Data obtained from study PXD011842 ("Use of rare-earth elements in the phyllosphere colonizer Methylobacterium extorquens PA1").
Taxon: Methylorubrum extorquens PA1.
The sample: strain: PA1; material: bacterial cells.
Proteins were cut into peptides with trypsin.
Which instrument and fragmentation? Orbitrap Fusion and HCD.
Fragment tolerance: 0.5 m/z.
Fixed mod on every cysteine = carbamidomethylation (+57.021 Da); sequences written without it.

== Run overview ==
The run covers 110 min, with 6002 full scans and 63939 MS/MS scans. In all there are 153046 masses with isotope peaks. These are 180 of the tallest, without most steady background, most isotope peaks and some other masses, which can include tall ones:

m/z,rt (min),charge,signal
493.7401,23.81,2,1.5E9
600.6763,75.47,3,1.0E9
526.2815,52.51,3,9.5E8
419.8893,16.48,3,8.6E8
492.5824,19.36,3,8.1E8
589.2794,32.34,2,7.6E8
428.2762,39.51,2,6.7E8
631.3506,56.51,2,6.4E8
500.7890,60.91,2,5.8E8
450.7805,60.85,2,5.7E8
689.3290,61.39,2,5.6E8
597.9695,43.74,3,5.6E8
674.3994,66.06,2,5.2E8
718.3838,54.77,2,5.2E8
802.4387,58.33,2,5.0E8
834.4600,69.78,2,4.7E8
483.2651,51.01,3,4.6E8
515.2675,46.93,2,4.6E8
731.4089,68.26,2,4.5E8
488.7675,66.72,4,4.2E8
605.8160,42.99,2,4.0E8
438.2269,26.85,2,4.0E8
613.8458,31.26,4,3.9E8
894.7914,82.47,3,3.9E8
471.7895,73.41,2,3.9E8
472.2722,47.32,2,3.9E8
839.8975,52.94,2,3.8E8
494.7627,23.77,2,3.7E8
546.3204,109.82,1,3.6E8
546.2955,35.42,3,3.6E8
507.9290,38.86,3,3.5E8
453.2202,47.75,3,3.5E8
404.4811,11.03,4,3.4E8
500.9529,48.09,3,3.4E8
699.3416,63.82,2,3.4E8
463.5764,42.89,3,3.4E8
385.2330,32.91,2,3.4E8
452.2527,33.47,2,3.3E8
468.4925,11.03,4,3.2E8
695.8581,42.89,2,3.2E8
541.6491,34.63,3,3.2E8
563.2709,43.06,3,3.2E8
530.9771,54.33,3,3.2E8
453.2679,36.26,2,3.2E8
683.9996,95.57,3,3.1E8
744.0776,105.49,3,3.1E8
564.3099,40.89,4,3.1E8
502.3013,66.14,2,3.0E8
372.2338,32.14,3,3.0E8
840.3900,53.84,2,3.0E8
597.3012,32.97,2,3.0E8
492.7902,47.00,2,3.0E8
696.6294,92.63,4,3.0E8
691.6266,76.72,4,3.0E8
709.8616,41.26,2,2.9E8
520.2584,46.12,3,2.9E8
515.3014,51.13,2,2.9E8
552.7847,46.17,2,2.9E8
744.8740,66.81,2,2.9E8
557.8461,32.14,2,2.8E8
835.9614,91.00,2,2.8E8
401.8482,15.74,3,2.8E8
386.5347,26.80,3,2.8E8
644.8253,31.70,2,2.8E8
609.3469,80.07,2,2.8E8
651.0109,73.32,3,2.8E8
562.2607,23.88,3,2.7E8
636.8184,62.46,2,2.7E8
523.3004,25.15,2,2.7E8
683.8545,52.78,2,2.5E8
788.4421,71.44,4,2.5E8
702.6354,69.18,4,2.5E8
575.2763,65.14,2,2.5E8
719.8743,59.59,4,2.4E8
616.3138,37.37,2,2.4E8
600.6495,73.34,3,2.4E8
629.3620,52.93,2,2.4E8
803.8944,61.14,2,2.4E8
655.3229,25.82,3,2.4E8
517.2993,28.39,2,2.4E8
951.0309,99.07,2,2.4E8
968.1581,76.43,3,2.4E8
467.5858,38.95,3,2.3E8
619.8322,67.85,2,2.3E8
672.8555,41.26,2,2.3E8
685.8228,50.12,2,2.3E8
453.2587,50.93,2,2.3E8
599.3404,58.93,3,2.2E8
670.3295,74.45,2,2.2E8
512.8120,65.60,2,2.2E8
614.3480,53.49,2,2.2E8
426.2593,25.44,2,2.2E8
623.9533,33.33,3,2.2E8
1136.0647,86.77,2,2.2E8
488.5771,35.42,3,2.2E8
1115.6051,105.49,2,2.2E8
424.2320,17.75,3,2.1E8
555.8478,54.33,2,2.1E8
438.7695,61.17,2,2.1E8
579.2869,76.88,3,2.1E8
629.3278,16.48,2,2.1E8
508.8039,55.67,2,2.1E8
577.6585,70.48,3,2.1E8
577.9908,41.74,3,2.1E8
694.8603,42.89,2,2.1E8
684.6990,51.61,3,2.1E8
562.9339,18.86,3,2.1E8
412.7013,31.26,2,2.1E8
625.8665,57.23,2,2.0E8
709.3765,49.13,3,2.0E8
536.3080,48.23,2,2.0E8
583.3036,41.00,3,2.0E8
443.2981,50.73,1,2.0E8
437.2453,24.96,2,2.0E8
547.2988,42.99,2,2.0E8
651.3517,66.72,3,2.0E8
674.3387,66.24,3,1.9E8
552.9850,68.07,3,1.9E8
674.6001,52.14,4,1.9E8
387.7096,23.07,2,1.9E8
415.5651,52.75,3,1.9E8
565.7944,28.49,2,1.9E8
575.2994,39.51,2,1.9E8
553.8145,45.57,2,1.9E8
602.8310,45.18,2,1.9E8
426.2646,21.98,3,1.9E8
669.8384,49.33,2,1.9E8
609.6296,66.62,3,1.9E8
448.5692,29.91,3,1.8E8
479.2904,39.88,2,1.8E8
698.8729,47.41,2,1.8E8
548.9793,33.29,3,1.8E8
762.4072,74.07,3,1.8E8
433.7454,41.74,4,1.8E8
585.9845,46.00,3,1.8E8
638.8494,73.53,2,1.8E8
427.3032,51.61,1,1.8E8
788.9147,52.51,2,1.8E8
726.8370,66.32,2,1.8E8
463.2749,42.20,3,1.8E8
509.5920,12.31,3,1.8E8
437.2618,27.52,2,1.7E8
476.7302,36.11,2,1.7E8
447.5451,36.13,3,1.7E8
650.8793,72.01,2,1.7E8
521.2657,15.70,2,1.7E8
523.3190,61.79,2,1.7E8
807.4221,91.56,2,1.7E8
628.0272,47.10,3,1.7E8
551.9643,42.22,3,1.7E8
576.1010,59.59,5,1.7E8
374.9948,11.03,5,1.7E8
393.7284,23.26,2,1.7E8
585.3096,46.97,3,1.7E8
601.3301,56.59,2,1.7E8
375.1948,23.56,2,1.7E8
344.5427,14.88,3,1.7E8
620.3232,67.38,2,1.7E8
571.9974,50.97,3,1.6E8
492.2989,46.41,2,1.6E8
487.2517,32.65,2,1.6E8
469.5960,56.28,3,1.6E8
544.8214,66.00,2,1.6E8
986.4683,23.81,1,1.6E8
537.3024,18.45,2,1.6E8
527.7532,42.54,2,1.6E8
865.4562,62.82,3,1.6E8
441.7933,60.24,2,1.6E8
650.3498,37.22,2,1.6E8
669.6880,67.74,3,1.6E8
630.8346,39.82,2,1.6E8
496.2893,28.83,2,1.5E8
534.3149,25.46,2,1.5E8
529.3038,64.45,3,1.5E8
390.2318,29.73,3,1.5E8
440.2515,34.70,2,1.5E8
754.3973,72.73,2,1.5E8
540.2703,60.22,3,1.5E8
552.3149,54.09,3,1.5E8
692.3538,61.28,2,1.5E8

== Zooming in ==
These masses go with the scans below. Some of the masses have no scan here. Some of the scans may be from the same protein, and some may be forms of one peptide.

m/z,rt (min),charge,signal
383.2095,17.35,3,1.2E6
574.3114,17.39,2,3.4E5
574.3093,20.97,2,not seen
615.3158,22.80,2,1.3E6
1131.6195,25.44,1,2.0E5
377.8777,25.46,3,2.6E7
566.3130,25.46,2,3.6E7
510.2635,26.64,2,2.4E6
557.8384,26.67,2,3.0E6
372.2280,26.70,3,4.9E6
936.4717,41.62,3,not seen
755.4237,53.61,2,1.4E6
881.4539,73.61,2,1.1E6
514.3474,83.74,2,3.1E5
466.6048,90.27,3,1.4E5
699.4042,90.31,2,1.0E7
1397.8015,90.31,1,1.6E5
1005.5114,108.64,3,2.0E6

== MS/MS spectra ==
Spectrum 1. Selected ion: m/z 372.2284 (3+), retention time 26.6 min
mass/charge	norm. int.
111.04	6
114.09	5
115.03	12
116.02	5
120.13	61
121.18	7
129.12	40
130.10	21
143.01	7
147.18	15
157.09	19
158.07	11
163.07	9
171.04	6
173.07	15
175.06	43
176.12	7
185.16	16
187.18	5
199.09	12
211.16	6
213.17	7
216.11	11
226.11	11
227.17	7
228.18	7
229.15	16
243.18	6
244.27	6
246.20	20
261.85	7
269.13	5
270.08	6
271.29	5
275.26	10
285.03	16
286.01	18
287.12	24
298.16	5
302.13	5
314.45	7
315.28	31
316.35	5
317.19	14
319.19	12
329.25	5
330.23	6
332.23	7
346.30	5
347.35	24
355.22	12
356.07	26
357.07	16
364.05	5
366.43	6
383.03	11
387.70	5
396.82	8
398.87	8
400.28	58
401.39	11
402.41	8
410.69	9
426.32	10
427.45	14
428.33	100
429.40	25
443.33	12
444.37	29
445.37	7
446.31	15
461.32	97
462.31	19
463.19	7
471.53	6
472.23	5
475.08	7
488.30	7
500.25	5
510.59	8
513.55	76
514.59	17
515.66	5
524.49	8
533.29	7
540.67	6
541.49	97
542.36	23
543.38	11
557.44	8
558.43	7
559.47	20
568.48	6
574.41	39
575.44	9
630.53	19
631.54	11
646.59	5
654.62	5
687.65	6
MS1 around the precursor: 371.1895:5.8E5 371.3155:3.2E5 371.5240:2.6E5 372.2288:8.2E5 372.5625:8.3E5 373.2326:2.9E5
Ranked matches:
1) RSAILINTAR, 0.99
Assigned peaks: 129.12: a1 | 175.06: y1 | 228.18: y2-H2O | 229.15: y2-NH3 | 244.27: b2 | 246.20: y2 | 315.28: b3 | 329.25: y3-H2O | 347.35: y3 | 428.33: b4 | 429.40: b4 M+1 | 443.33: y4-H2O | 461.32: y4 | 462.31: y4 M+1 | 541.49: b5 | 542.36: b5 M+1 | 574.41: y5 | 575.44: y5 M+1

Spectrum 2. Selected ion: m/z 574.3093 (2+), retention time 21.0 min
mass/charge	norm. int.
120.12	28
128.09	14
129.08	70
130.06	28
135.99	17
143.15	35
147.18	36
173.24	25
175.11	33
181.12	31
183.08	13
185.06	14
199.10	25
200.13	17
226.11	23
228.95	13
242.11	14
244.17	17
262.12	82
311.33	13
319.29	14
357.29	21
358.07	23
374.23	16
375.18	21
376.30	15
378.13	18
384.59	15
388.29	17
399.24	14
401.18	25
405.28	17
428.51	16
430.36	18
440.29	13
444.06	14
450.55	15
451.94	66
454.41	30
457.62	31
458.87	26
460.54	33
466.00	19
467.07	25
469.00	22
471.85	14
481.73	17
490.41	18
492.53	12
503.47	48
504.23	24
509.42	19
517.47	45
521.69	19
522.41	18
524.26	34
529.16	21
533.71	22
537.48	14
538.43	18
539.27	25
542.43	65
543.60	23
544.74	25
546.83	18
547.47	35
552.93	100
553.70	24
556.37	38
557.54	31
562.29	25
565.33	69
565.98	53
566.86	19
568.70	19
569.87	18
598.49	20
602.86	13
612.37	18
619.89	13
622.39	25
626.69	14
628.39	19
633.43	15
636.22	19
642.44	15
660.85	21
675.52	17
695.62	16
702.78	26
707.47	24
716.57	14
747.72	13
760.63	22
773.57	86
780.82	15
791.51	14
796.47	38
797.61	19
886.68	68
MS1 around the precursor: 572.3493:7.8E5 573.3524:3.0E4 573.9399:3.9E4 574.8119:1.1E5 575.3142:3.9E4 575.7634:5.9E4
Ranked matches:
1) NM[+15.9949]IGAEQLKK, 0.95
Assigned peaks: 147.18: y1 | 244.17: b2-H2O | 262.12: b2 | 357.29: b3-H2O | 375.18: b3 | 444.06: y8++ | 503.47: b5 | 517.47: y9++ | 565.33: p-H2O++ | 716.57: y6 | 773.57: y7 | 886.68: y8

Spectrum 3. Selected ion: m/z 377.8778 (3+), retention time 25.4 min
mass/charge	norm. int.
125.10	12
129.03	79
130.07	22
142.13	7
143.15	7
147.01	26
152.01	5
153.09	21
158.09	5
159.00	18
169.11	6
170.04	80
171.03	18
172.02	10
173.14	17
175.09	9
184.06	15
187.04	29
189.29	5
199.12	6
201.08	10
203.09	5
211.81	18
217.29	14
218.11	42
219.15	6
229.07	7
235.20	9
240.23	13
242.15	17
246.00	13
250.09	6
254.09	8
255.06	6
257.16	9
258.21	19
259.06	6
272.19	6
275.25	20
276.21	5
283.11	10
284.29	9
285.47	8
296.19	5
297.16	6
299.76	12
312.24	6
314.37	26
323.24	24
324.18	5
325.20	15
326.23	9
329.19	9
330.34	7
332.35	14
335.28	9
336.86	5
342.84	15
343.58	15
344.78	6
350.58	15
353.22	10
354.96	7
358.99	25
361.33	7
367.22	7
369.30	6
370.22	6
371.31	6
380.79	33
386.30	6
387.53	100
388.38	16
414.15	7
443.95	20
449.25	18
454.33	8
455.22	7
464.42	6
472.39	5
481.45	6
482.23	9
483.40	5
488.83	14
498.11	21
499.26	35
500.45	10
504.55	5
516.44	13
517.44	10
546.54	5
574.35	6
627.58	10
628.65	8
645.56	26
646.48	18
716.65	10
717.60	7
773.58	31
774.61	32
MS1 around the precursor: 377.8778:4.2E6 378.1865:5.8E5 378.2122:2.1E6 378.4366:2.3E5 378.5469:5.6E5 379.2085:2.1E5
Compared with scan 2, the neutral mass is about 15.99 Da lighter. The peaks in common include scan 2's y1, y7 and y8++. Moved by the same mass: that scan's b2 to 246.00.
Ranked matches:
1) NMIGAEQLKK, 0.99
Assigned peaks: 129.03: y1-H2O | 147.01: y1 | 218.11: a2 | 246.00: b2 | 275.25: y2 | 323.24: y5++ | 387.53: y7++ | 443.95: y8++ | 516.44: y4 | 645.56: y5 | 773.58: y7

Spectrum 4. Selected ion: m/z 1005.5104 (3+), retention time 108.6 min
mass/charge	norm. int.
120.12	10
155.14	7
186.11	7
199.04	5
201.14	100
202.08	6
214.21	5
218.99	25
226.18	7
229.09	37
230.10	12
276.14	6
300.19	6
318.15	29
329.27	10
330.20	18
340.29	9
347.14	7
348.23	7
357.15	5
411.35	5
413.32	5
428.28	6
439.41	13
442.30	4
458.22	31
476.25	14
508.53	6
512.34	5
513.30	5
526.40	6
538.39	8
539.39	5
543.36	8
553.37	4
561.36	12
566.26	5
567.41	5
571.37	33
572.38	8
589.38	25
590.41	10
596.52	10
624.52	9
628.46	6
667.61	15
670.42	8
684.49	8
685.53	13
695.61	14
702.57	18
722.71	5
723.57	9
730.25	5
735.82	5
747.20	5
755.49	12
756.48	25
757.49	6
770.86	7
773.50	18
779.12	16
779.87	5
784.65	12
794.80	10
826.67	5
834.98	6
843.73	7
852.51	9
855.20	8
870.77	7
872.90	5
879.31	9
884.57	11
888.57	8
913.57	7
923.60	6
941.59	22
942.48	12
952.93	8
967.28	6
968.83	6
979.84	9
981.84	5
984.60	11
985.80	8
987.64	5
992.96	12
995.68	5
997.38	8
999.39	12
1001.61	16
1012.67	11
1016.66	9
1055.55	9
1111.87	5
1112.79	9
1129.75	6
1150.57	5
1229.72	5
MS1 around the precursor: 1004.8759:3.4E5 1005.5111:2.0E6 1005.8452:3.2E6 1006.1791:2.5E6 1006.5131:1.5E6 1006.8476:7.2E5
Ranked matches:
1) EAM[+15.9949]QILADQLVDNVEAFVAGKPQNVVEA, 0.99
Assigned peaks: 120.12: imm(F) | 201.14: b2 | 300.19: y3-H2O | 318.15: y3 | 330.20: b3-H2O | 348.23: b3 | 458.22: b4-H2O | 476.25: b4 | 561.36: a5 | 571.37: b5-H2O | 572.38: b5-H2O M+1 | 589.38: b5 | 590.41: b5 M+1 | 684.49: b6-H2O | 702.57: b6 | 755.49: b7-H2O | 756.48: y7 | 757.49: y7 M+1 | 773.50: b7 | 779.12: b14++ | 879.31: b16++ | 884.57: y8 | 888.57: b8 | 923.60: y9-H2O | 941.59: y9 | 942.48: y9 M+1 | 1012.67: y10 | 1016.66: b9 | 1129.75: b10

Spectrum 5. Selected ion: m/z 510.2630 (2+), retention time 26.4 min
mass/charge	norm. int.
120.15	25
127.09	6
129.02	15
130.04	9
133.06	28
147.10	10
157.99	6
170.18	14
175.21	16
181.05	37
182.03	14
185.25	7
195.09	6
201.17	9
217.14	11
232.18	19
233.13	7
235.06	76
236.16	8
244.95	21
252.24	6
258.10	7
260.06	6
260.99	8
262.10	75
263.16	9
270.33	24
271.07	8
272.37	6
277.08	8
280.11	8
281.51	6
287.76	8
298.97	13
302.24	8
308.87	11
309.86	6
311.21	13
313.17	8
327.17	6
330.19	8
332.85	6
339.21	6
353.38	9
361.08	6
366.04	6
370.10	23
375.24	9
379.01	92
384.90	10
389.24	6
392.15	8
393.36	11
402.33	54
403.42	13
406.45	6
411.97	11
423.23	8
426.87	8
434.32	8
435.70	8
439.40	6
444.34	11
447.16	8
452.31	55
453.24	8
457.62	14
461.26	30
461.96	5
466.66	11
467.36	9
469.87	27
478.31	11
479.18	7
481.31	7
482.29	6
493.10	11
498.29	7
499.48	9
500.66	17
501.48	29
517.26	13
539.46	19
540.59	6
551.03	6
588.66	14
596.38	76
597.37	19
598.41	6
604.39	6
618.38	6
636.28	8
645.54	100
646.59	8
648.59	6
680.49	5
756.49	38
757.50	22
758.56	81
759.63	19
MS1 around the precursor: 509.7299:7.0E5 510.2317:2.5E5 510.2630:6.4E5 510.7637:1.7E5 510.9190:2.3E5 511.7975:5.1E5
Relative to scan 2, this peptide measures about 128.09 Da lighter. The peaks in common include scan 2's b2, b3 and y1. Shifted by that mass: scan 2's y7 to 645.54 (y6 here), y8 to 758.56 (y7 here).
Ranked matches:
1) NM[+15.9949]IGAEQLK, 0.99
Assigned peaks: 147.10: y1 | 262.10: b2 | 375.24: b3 | 501.48: p-H2O++ | 517.26: y4 | 645.54: y6 | 646.59: y6 M+1 | 758.56: y7 | 759.63: y7 M+1

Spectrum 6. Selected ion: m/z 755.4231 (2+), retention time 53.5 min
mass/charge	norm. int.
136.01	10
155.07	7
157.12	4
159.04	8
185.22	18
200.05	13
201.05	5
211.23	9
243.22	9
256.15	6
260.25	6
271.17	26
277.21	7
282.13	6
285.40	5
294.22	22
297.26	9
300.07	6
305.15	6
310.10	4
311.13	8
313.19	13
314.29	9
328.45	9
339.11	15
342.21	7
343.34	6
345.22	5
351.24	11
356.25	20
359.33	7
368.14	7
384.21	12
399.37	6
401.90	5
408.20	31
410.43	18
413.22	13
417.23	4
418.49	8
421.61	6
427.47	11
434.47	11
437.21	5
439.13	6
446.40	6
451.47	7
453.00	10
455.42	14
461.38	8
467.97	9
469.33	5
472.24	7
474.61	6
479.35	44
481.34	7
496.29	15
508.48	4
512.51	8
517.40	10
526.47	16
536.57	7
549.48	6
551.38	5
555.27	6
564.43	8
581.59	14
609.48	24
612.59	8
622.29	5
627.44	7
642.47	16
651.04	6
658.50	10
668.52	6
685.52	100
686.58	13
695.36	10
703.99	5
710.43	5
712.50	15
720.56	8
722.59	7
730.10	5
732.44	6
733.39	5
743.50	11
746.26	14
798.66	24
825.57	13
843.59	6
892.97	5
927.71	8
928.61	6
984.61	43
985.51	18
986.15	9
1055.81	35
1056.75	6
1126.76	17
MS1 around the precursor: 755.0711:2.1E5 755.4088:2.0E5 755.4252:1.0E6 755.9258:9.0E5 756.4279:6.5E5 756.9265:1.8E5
Ranked matches:
1) LAAGAAAGELPAGTAIR, 0.99
Assigned peaks: 185.22: b2 | 285.40: a4 | 313.19: b4 | 359.33: y3 | 384.21: b5 | 427.47: a6 | 455.42: b6 | 508.48: b7-H2O | 517.40: y5 | 526.47: b7 | 668.52: y7-NH3 | 685.52: y7 | 686.58: y7 M+1 | 712.50: b9 | 798.66: y8 | 825.57: b10 | 927.71: y9 | 928.61: y9 M+1 | 984.61: y10 | 985.51: y10 M+1 | 1055.81: y11 | 1056.75: y11 M+1 | 1126.76: y12

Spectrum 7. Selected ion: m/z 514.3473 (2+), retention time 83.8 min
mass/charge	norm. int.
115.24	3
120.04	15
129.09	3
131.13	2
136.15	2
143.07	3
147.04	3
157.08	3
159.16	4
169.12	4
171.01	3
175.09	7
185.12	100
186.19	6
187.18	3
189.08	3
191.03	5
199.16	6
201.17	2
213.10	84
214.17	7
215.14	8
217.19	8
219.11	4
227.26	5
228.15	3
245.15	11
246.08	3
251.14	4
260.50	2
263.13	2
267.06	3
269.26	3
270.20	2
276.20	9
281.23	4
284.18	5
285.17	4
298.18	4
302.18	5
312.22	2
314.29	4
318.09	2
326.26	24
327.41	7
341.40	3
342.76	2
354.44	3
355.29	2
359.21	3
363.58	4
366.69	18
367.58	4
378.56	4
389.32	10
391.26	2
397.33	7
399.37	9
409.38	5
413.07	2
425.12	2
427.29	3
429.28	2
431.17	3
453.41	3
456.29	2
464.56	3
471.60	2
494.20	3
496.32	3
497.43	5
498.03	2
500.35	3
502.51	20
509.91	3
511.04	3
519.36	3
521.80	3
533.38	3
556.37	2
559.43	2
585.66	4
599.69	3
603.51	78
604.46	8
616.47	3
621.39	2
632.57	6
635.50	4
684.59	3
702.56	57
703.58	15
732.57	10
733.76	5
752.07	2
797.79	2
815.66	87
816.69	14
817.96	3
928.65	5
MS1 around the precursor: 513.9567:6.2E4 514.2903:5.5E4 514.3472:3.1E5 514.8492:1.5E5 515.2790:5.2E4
Ranked matches:
1) VLLVTLLTR, 0.99
Assigned peaks: 175.09: y1 | 185.12: a2 | 213.10: b2 | 276.20: y2 | 326.26: b3 | 389.32: y3 | 399.37: y7-H2O++ | 502.51: y4 | 603.51: y5 | 604.46: y5 M+1 | 702.56: y6 | 703.58: y6 M+1 | 815.66: y7 | 816.69: y7 M+1 | 928.65: y8

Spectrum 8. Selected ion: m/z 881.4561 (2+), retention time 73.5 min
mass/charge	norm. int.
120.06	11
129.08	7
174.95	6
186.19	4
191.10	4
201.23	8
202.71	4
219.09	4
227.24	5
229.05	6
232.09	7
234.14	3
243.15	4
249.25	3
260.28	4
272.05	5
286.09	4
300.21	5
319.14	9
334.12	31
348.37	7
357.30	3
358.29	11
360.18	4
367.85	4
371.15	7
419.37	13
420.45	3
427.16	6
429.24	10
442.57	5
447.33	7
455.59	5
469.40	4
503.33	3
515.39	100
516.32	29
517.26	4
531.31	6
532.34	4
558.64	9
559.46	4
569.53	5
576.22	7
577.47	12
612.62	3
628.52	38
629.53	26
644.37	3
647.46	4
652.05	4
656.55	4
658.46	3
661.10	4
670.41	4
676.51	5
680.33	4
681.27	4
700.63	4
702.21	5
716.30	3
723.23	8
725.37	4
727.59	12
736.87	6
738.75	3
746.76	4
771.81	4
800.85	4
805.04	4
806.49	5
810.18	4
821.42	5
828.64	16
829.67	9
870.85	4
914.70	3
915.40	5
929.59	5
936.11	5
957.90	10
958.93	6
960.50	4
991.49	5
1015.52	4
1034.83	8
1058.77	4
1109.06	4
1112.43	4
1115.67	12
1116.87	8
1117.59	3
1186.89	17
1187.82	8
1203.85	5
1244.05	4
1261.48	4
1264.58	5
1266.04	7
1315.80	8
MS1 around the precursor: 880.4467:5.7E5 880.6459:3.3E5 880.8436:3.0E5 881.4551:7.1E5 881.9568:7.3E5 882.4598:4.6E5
Ranked matches:
1) FADLEAGTETVLPVSGR, 0.99
Assigned peaks: 201.23: b2-H2O | 319.14: y3 | 334.12: b3 | 419.37: a4 | 429.24: b4-H2O | 447.33: b4 | 515.39: y5 | 516.32: y5 M+1 | 558.64: y11++ | 628.52: y6 | 647.46: b6 | 676.51: a7 | 727.59: y7 | 828.64: y8 | 829.67: y8 M+1 | 1058.77: y10 | 1115.67: y11 | 1186.89: y12 | 1187.82: y12 M+1 | 1315.80: y13

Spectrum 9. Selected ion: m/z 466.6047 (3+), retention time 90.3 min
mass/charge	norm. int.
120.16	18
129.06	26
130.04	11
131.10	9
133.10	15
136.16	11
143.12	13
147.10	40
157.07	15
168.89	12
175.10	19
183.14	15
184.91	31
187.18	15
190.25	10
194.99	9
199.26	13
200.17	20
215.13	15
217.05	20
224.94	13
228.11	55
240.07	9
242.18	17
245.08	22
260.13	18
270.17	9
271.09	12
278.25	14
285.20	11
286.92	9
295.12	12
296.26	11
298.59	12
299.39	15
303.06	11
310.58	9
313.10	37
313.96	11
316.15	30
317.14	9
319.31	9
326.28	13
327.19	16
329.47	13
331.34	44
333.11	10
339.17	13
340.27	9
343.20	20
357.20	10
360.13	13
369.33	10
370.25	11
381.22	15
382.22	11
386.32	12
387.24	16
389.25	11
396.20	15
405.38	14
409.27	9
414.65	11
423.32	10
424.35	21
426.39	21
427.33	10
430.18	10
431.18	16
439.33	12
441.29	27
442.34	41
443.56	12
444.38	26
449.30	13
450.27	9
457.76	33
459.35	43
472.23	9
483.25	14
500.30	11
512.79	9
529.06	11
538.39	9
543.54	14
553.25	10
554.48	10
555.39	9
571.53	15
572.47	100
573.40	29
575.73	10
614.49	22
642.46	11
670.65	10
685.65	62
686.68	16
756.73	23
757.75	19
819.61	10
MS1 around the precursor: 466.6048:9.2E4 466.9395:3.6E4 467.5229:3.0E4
Ranked matches:
1) GGLVDEAALLQALK, 0.99
Assigned peaks: 147.10: y1 | 228.11: b3 | 327.19: b4 | 331.34: y3 | 414.65: y8++ | 442.34: b5 | 459.35: y4 | 572.47: y5 | 573.40: y5 M+1 | 642.46: b7 or y12++ | 685.65: y6 | 686.68: y6 M+1 | 756.73: y7

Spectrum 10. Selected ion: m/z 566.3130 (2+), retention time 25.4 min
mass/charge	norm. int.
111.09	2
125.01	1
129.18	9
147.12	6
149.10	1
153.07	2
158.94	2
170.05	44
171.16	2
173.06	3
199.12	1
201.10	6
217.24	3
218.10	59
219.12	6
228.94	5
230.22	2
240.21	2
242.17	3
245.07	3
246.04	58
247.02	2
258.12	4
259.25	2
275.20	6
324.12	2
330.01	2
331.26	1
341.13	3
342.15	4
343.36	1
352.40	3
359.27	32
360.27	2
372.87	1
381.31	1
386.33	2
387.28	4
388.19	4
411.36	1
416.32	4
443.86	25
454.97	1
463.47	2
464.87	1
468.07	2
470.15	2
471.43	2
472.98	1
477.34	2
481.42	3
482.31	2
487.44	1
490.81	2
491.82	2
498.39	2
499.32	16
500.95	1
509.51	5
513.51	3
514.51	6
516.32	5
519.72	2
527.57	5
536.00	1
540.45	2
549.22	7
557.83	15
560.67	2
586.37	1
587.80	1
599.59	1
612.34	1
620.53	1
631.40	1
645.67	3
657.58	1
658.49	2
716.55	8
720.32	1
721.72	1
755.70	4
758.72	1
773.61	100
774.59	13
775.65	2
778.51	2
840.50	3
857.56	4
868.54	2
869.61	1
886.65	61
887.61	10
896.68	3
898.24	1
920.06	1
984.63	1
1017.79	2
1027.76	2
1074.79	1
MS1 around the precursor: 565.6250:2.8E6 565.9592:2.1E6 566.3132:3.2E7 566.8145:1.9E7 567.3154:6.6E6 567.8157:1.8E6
The same neutral mass as scan 3, in a different charge state and at about the same time. Recurring here: scan 3's b2, y1, y2, y4, y7, y7++ and y8++.
Ranked matches:
1) NMIGAEQLKK, 0.99
Assigned peaks: 129.18: y1-H2O | 147.12: y1 | 218.10: a2 | 246.04: b2 | 275.20: y2 | 341.13: b3-H2O | 342.15: b3-NH3 | 359.27: b3 | 360.27: b3 M+1 | 387.28: y7++ | 416.32: b4 | 443.86: y8++ | 498.39: y4-H2O | 499.32: y4-NH3 | 509.51: y9++ | 516.32: y4 | 716.55: y6 | 773.61: y7 | 774.59: y7 M+1 | 840.50: b8-NH3 | 857.56: b8 | 886.65: y8 | 887.61: y8 M+1

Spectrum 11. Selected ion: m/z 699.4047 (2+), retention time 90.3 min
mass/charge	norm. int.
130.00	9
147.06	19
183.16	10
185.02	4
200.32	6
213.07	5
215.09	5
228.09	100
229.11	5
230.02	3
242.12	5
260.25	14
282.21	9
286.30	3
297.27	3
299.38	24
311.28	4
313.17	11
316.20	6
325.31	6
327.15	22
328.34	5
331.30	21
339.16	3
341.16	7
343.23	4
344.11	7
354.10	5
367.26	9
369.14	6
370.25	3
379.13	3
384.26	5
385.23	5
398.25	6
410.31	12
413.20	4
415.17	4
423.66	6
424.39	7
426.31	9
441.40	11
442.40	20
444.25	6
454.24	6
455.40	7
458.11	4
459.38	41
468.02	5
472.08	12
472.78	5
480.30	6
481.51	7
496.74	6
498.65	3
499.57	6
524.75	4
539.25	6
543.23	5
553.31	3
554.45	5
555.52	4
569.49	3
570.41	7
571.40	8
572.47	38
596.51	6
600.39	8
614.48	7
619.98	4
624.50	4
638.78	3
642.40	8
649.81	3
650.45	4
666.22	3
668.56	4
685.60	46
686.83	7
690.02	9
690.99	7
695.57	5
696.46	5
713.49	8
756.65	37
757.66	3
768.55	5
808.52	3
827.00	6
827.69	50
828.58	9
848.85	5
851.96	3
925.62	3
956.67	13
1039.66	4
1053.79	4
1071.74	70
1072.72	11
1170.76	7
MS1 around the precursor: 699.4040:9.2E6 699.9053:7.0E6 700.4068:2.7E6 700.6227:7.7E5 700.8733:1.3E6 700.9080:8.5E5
The same neutral mass as scan 9, in a different charge state and at about the same time. Recurring here: that scan's b3, b4, y1, y3, y4, y5, y6 and y7.
Ranked matches:
1) GGLVDEAALLQALK, 0.99
Assigned peaks: 147.06: y1 | 200.32: a3 | 228.09: b3 | 260.25: y2 | 299.38: a4 | 327.15: b4 | 331.30: y3 | 424.39: b5-H2O | 441.40: y4-H2O | 442.40: b5 or y4-NH3 | 459.38: y4 | 553.31: b6-H2O | 554.45: y5-H2O | 571.40: b6 | 572.47: y5 | 642.40: b7 | 668.56: y6-NH3 | 685.60: y6 | 713.49: b8 | 756.65: y7 | 757.66: y7 M+1 | 808.52: b9-H2O | 827.69: y8 | 828.58: y8 M+1 | 956.67: y9 | 1039.66: a11 | 1071.74: y10 | 1072.72: y10 M+1 | 1170.76: y11

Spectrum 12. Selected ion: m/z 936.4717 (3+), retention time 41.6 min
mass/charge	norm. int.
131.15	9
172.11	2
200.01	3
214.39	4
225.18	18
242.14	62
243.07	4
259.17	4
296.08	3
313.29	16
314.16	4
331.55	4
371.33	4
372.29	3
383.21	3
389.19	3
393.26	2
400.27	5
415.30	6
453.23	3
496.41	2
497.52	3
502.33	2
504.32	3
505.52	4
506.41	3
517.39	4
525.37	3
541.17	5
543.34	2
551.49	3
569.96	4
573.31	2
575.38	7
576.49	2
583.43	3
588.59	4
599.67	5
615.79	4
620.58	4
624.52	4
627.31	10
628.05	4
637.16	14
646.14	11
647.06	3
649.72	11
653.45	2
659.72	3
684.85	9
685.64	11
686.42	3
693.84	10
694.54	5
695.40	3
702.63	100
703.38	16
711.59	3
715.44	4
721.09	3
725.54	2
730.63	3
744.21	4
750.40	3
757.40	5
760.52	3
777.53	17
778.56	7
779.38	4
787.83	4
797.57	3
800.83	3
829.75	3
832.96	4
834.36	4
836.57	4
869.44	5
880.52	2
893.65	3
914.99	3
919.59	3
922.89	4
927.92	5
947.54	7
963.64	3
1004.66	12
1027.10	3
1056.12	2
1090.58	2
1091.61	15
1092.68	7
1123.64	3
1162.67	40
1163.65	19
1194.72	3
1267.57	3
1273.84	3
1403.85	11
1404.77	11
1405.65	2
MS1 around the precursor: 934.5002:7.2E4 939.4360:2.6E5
Ranked matches: unknown

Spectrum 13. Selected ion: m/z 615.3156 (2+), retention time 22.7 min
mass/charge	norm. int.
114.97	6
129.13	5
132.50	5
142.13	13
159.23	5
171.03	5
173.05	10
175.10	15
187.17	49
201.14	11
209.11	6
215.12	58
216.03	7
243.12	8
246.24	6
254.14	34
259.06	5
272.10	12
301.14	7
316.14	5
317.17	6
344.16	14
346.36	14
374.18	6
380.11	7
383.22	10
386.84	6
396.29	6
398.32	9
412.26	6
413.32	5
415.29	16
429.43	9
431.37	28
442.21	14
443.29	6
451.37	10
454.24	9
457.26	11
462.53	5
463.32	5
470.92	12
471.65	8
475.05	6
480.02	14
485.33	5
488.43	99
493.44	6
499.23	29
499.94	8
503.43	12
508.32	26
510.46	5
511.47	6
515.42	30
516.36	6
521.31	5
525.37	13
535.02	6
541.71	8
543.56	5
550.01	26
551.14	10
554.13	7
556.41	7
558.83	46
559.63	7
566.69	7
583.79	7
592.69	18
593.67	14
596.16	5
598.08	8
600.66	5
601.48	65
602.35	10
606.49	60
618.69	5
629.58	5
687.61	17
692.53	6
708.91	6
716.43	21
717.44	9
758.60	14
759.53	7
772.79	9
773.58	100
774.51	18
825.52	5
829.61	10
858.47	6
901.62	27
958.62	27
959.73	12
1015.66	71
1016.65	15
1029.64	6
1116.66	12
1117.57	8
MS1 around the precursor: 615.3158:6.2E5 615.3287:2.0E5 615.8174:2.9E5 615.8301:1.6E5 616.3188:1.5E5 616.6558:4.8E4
Ranked matches:
1) ITGGQGDLGGGAAR, 0.99
Assigned peaks: 175.10: y1 | 187.17: a2 | 215.12: b2 | 246.24: y2 | 254.14: b3-H2O | 429.43: a5 | 431.37: y5 | 451.37: y10++ | 457.26: b5 | 480.02: y11++ | 488.43: y6 | 508.32: y12++ | 558.83: y13++ | 601.48: y7 | 602.35: y7 M+1 | 606.49: p-H2O++ | 716.43: y8 | 717.44: y8 M+1 | 773.58: y9 | 774.51: y9 M+1 | 901.62: y10 | 958.62: y11 | 959.73: y11 M+1 | 1015.66: y12 | 1016.65: y12 M+1 | 1116.66: y13 | 1117.57: y13 M+1

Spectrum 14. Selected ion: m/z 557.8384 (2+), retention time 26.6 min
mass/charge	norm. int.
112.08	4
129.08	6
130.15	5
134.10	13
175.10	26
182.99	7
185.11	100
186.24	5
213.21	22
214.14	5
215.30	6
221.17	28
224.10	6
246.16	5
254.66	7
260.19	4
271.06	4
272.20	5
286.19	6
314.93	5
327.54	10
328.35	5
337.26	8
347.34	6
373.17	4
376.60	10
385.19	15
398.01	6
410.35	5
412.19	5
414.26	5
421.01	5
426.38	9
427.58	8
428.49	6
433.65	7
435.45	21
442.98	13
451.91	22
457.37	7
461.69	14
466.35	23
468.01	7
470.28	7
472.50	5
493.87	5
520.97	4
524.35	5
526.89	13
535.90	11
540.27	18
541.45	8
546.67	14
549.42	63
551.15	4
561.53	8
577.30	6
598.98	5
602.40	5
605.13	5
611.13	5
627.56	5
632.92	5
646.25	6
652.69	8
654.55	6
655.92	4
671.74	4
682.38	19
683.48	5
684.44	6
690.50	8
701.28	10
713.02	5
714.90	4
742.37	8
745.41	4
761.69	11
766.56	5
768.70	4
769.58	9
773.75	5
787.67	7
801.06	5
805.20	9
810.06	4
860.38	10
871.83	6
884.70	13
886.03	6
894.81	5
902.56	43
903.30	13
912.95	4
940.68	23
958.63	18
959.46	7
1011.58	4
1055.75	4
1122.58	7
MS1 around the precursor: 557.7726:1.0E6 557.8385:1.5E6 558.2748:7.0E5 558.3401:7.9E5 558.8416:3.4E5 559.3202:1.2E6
Same neutral mass as scan 1, in a different charge state and at about the same time. Recurring here: that scan's y1, y2 and y3.
Ranked matches:
1) RSAILINTAR, 0.99
Assigned peaks: 175.10: y1 | 246.16: y2 | 347.34: y3 | 410.35: b4-H2O | 435.45: b8++ | 524.35: b5-NH3 | 654.55: b6 | 768.70: b7 | 940.68: b9 | 958.63: y9 | 959.46: y9 M+1

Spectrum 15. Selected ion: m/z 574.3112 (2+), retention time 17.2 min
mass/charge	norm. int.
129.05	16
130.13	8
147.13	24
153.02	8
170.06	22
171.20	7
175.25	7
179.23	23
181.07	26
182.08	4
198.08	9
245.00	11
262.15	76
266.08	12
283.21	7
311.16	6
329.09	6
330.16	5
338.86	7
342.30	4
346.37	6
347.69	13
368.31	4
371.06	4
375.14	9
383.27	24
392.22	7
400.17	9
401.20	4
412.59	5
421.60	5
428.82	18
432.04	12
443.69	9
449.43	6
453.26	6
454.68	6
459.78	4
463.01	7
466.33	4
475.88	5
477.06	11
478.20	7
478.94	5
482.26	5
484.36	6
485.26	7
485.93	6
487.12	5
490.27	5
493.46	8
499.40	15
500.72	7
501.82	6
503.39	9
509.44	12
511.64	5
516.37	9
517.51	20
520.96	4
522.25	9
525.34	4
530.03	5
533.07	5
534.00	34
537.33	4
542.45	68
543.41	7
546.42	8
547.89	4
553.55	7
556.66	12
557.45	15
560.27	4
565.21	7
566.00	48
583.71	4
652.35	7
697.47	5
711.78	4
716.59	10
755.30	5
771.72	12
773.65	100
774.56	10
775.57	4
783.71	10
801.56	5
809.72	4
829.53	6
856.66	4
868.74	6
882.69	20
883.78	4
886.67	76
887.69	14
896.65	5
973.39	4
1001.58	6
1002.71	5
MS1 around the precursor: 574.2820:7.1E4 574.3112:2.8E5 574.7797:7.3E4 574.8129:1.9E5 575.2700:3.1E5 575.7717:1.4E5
Same precursor as scan 2, but 4 min earlier. Shared peaks include that scan's b2, b3, b5, y1, y6, y7, y8 and y9++.
Ranked matches:
1) NM[+15.9949]IGAEQLKK, 0.99
Assigned peaks: 147.13: y1 | 245.00: b2-NH3 | 262.15: b2 | 375.14: b3 | 432.04: b4 | 485.26: b5-H2O | 499.40: y4-NH3 | 503.39: b5 | 516.37: y4 | 517.51: y9++ | 716.59: y6 | 773.65: y7 | 774.56: y7 M+1 | 886.67: y8 | 887.69: y8 M+1 | 1001.58: b9

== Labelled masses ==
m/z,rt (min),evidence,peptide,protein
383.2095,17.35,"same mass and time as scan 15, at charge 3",NM[+15.9949]IGAEQLKK,hprA
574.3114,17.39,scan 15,NM[+15.9949]IGAEQLKK,hprA
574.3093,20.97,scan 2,NM[+15.9949]IGAEQLKK,hprA
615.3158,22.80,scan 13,ITGGQGDLGGGAAR,"Putative ABC transporter, permease (A0A2N9AZI2)"
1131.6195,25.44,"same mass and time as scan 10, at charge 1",NMIGAEQLKK,hprA
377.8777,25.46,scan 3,NMIGAEQLKK,hprA
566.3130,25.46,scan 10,NMIGAEQLKK,hprA
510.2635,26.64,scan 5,NM[+15.9949]IGAEQLK,hprA
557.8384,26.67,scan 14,RSAILINTAR,hprA
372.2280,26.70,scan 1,RSAILINTAR,hprA
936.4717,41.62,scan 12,no label,-
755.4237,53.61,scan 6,LAAGAAAGELPAGTAIR,Molybdopterin molybdenumtransferase (A0AAX3W9Y3)
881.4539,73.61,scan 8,FADLEAGTETVLPVSGR,Molybdopterin molybdenumtransferase (A0AAX3W9Y3)
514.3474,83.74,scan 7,VLLVTLLTR,Molybdopterin molybdenumtransferase (A0AAX3W9Y3)
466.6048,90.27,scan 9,GGLVDEAALLQALK,hprA
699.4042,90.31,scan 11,GGLVDEAALLQALK,hprA
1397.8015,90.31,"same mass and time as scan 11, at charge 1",GGLVDEAALLQALK,hprA
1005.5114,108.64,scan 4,EAM[+15.9949]QILADQLVDNVEAFVAGKPQNVVEA,hprA

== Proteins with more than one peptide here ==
- Scans 1, 2, 3, 4, 5, 9, 10, 11, 14 and 15: 5 peptides of Glycerate dehydrogenase (hprA, A0A1S1P8W2, Methylorubrum extorquens). These scans cover residues 209-218, 221-244 and 287-314 of its 314 residues.
- Scans 6, 7 and 8: 3 peptides of Molybdopterin molybdenumtransferase (KEC54_15935, A0AAX3W9Y3, Methylorubrum extorquens). These scans cover residues 73-106 and 216-224 of its 416 residues.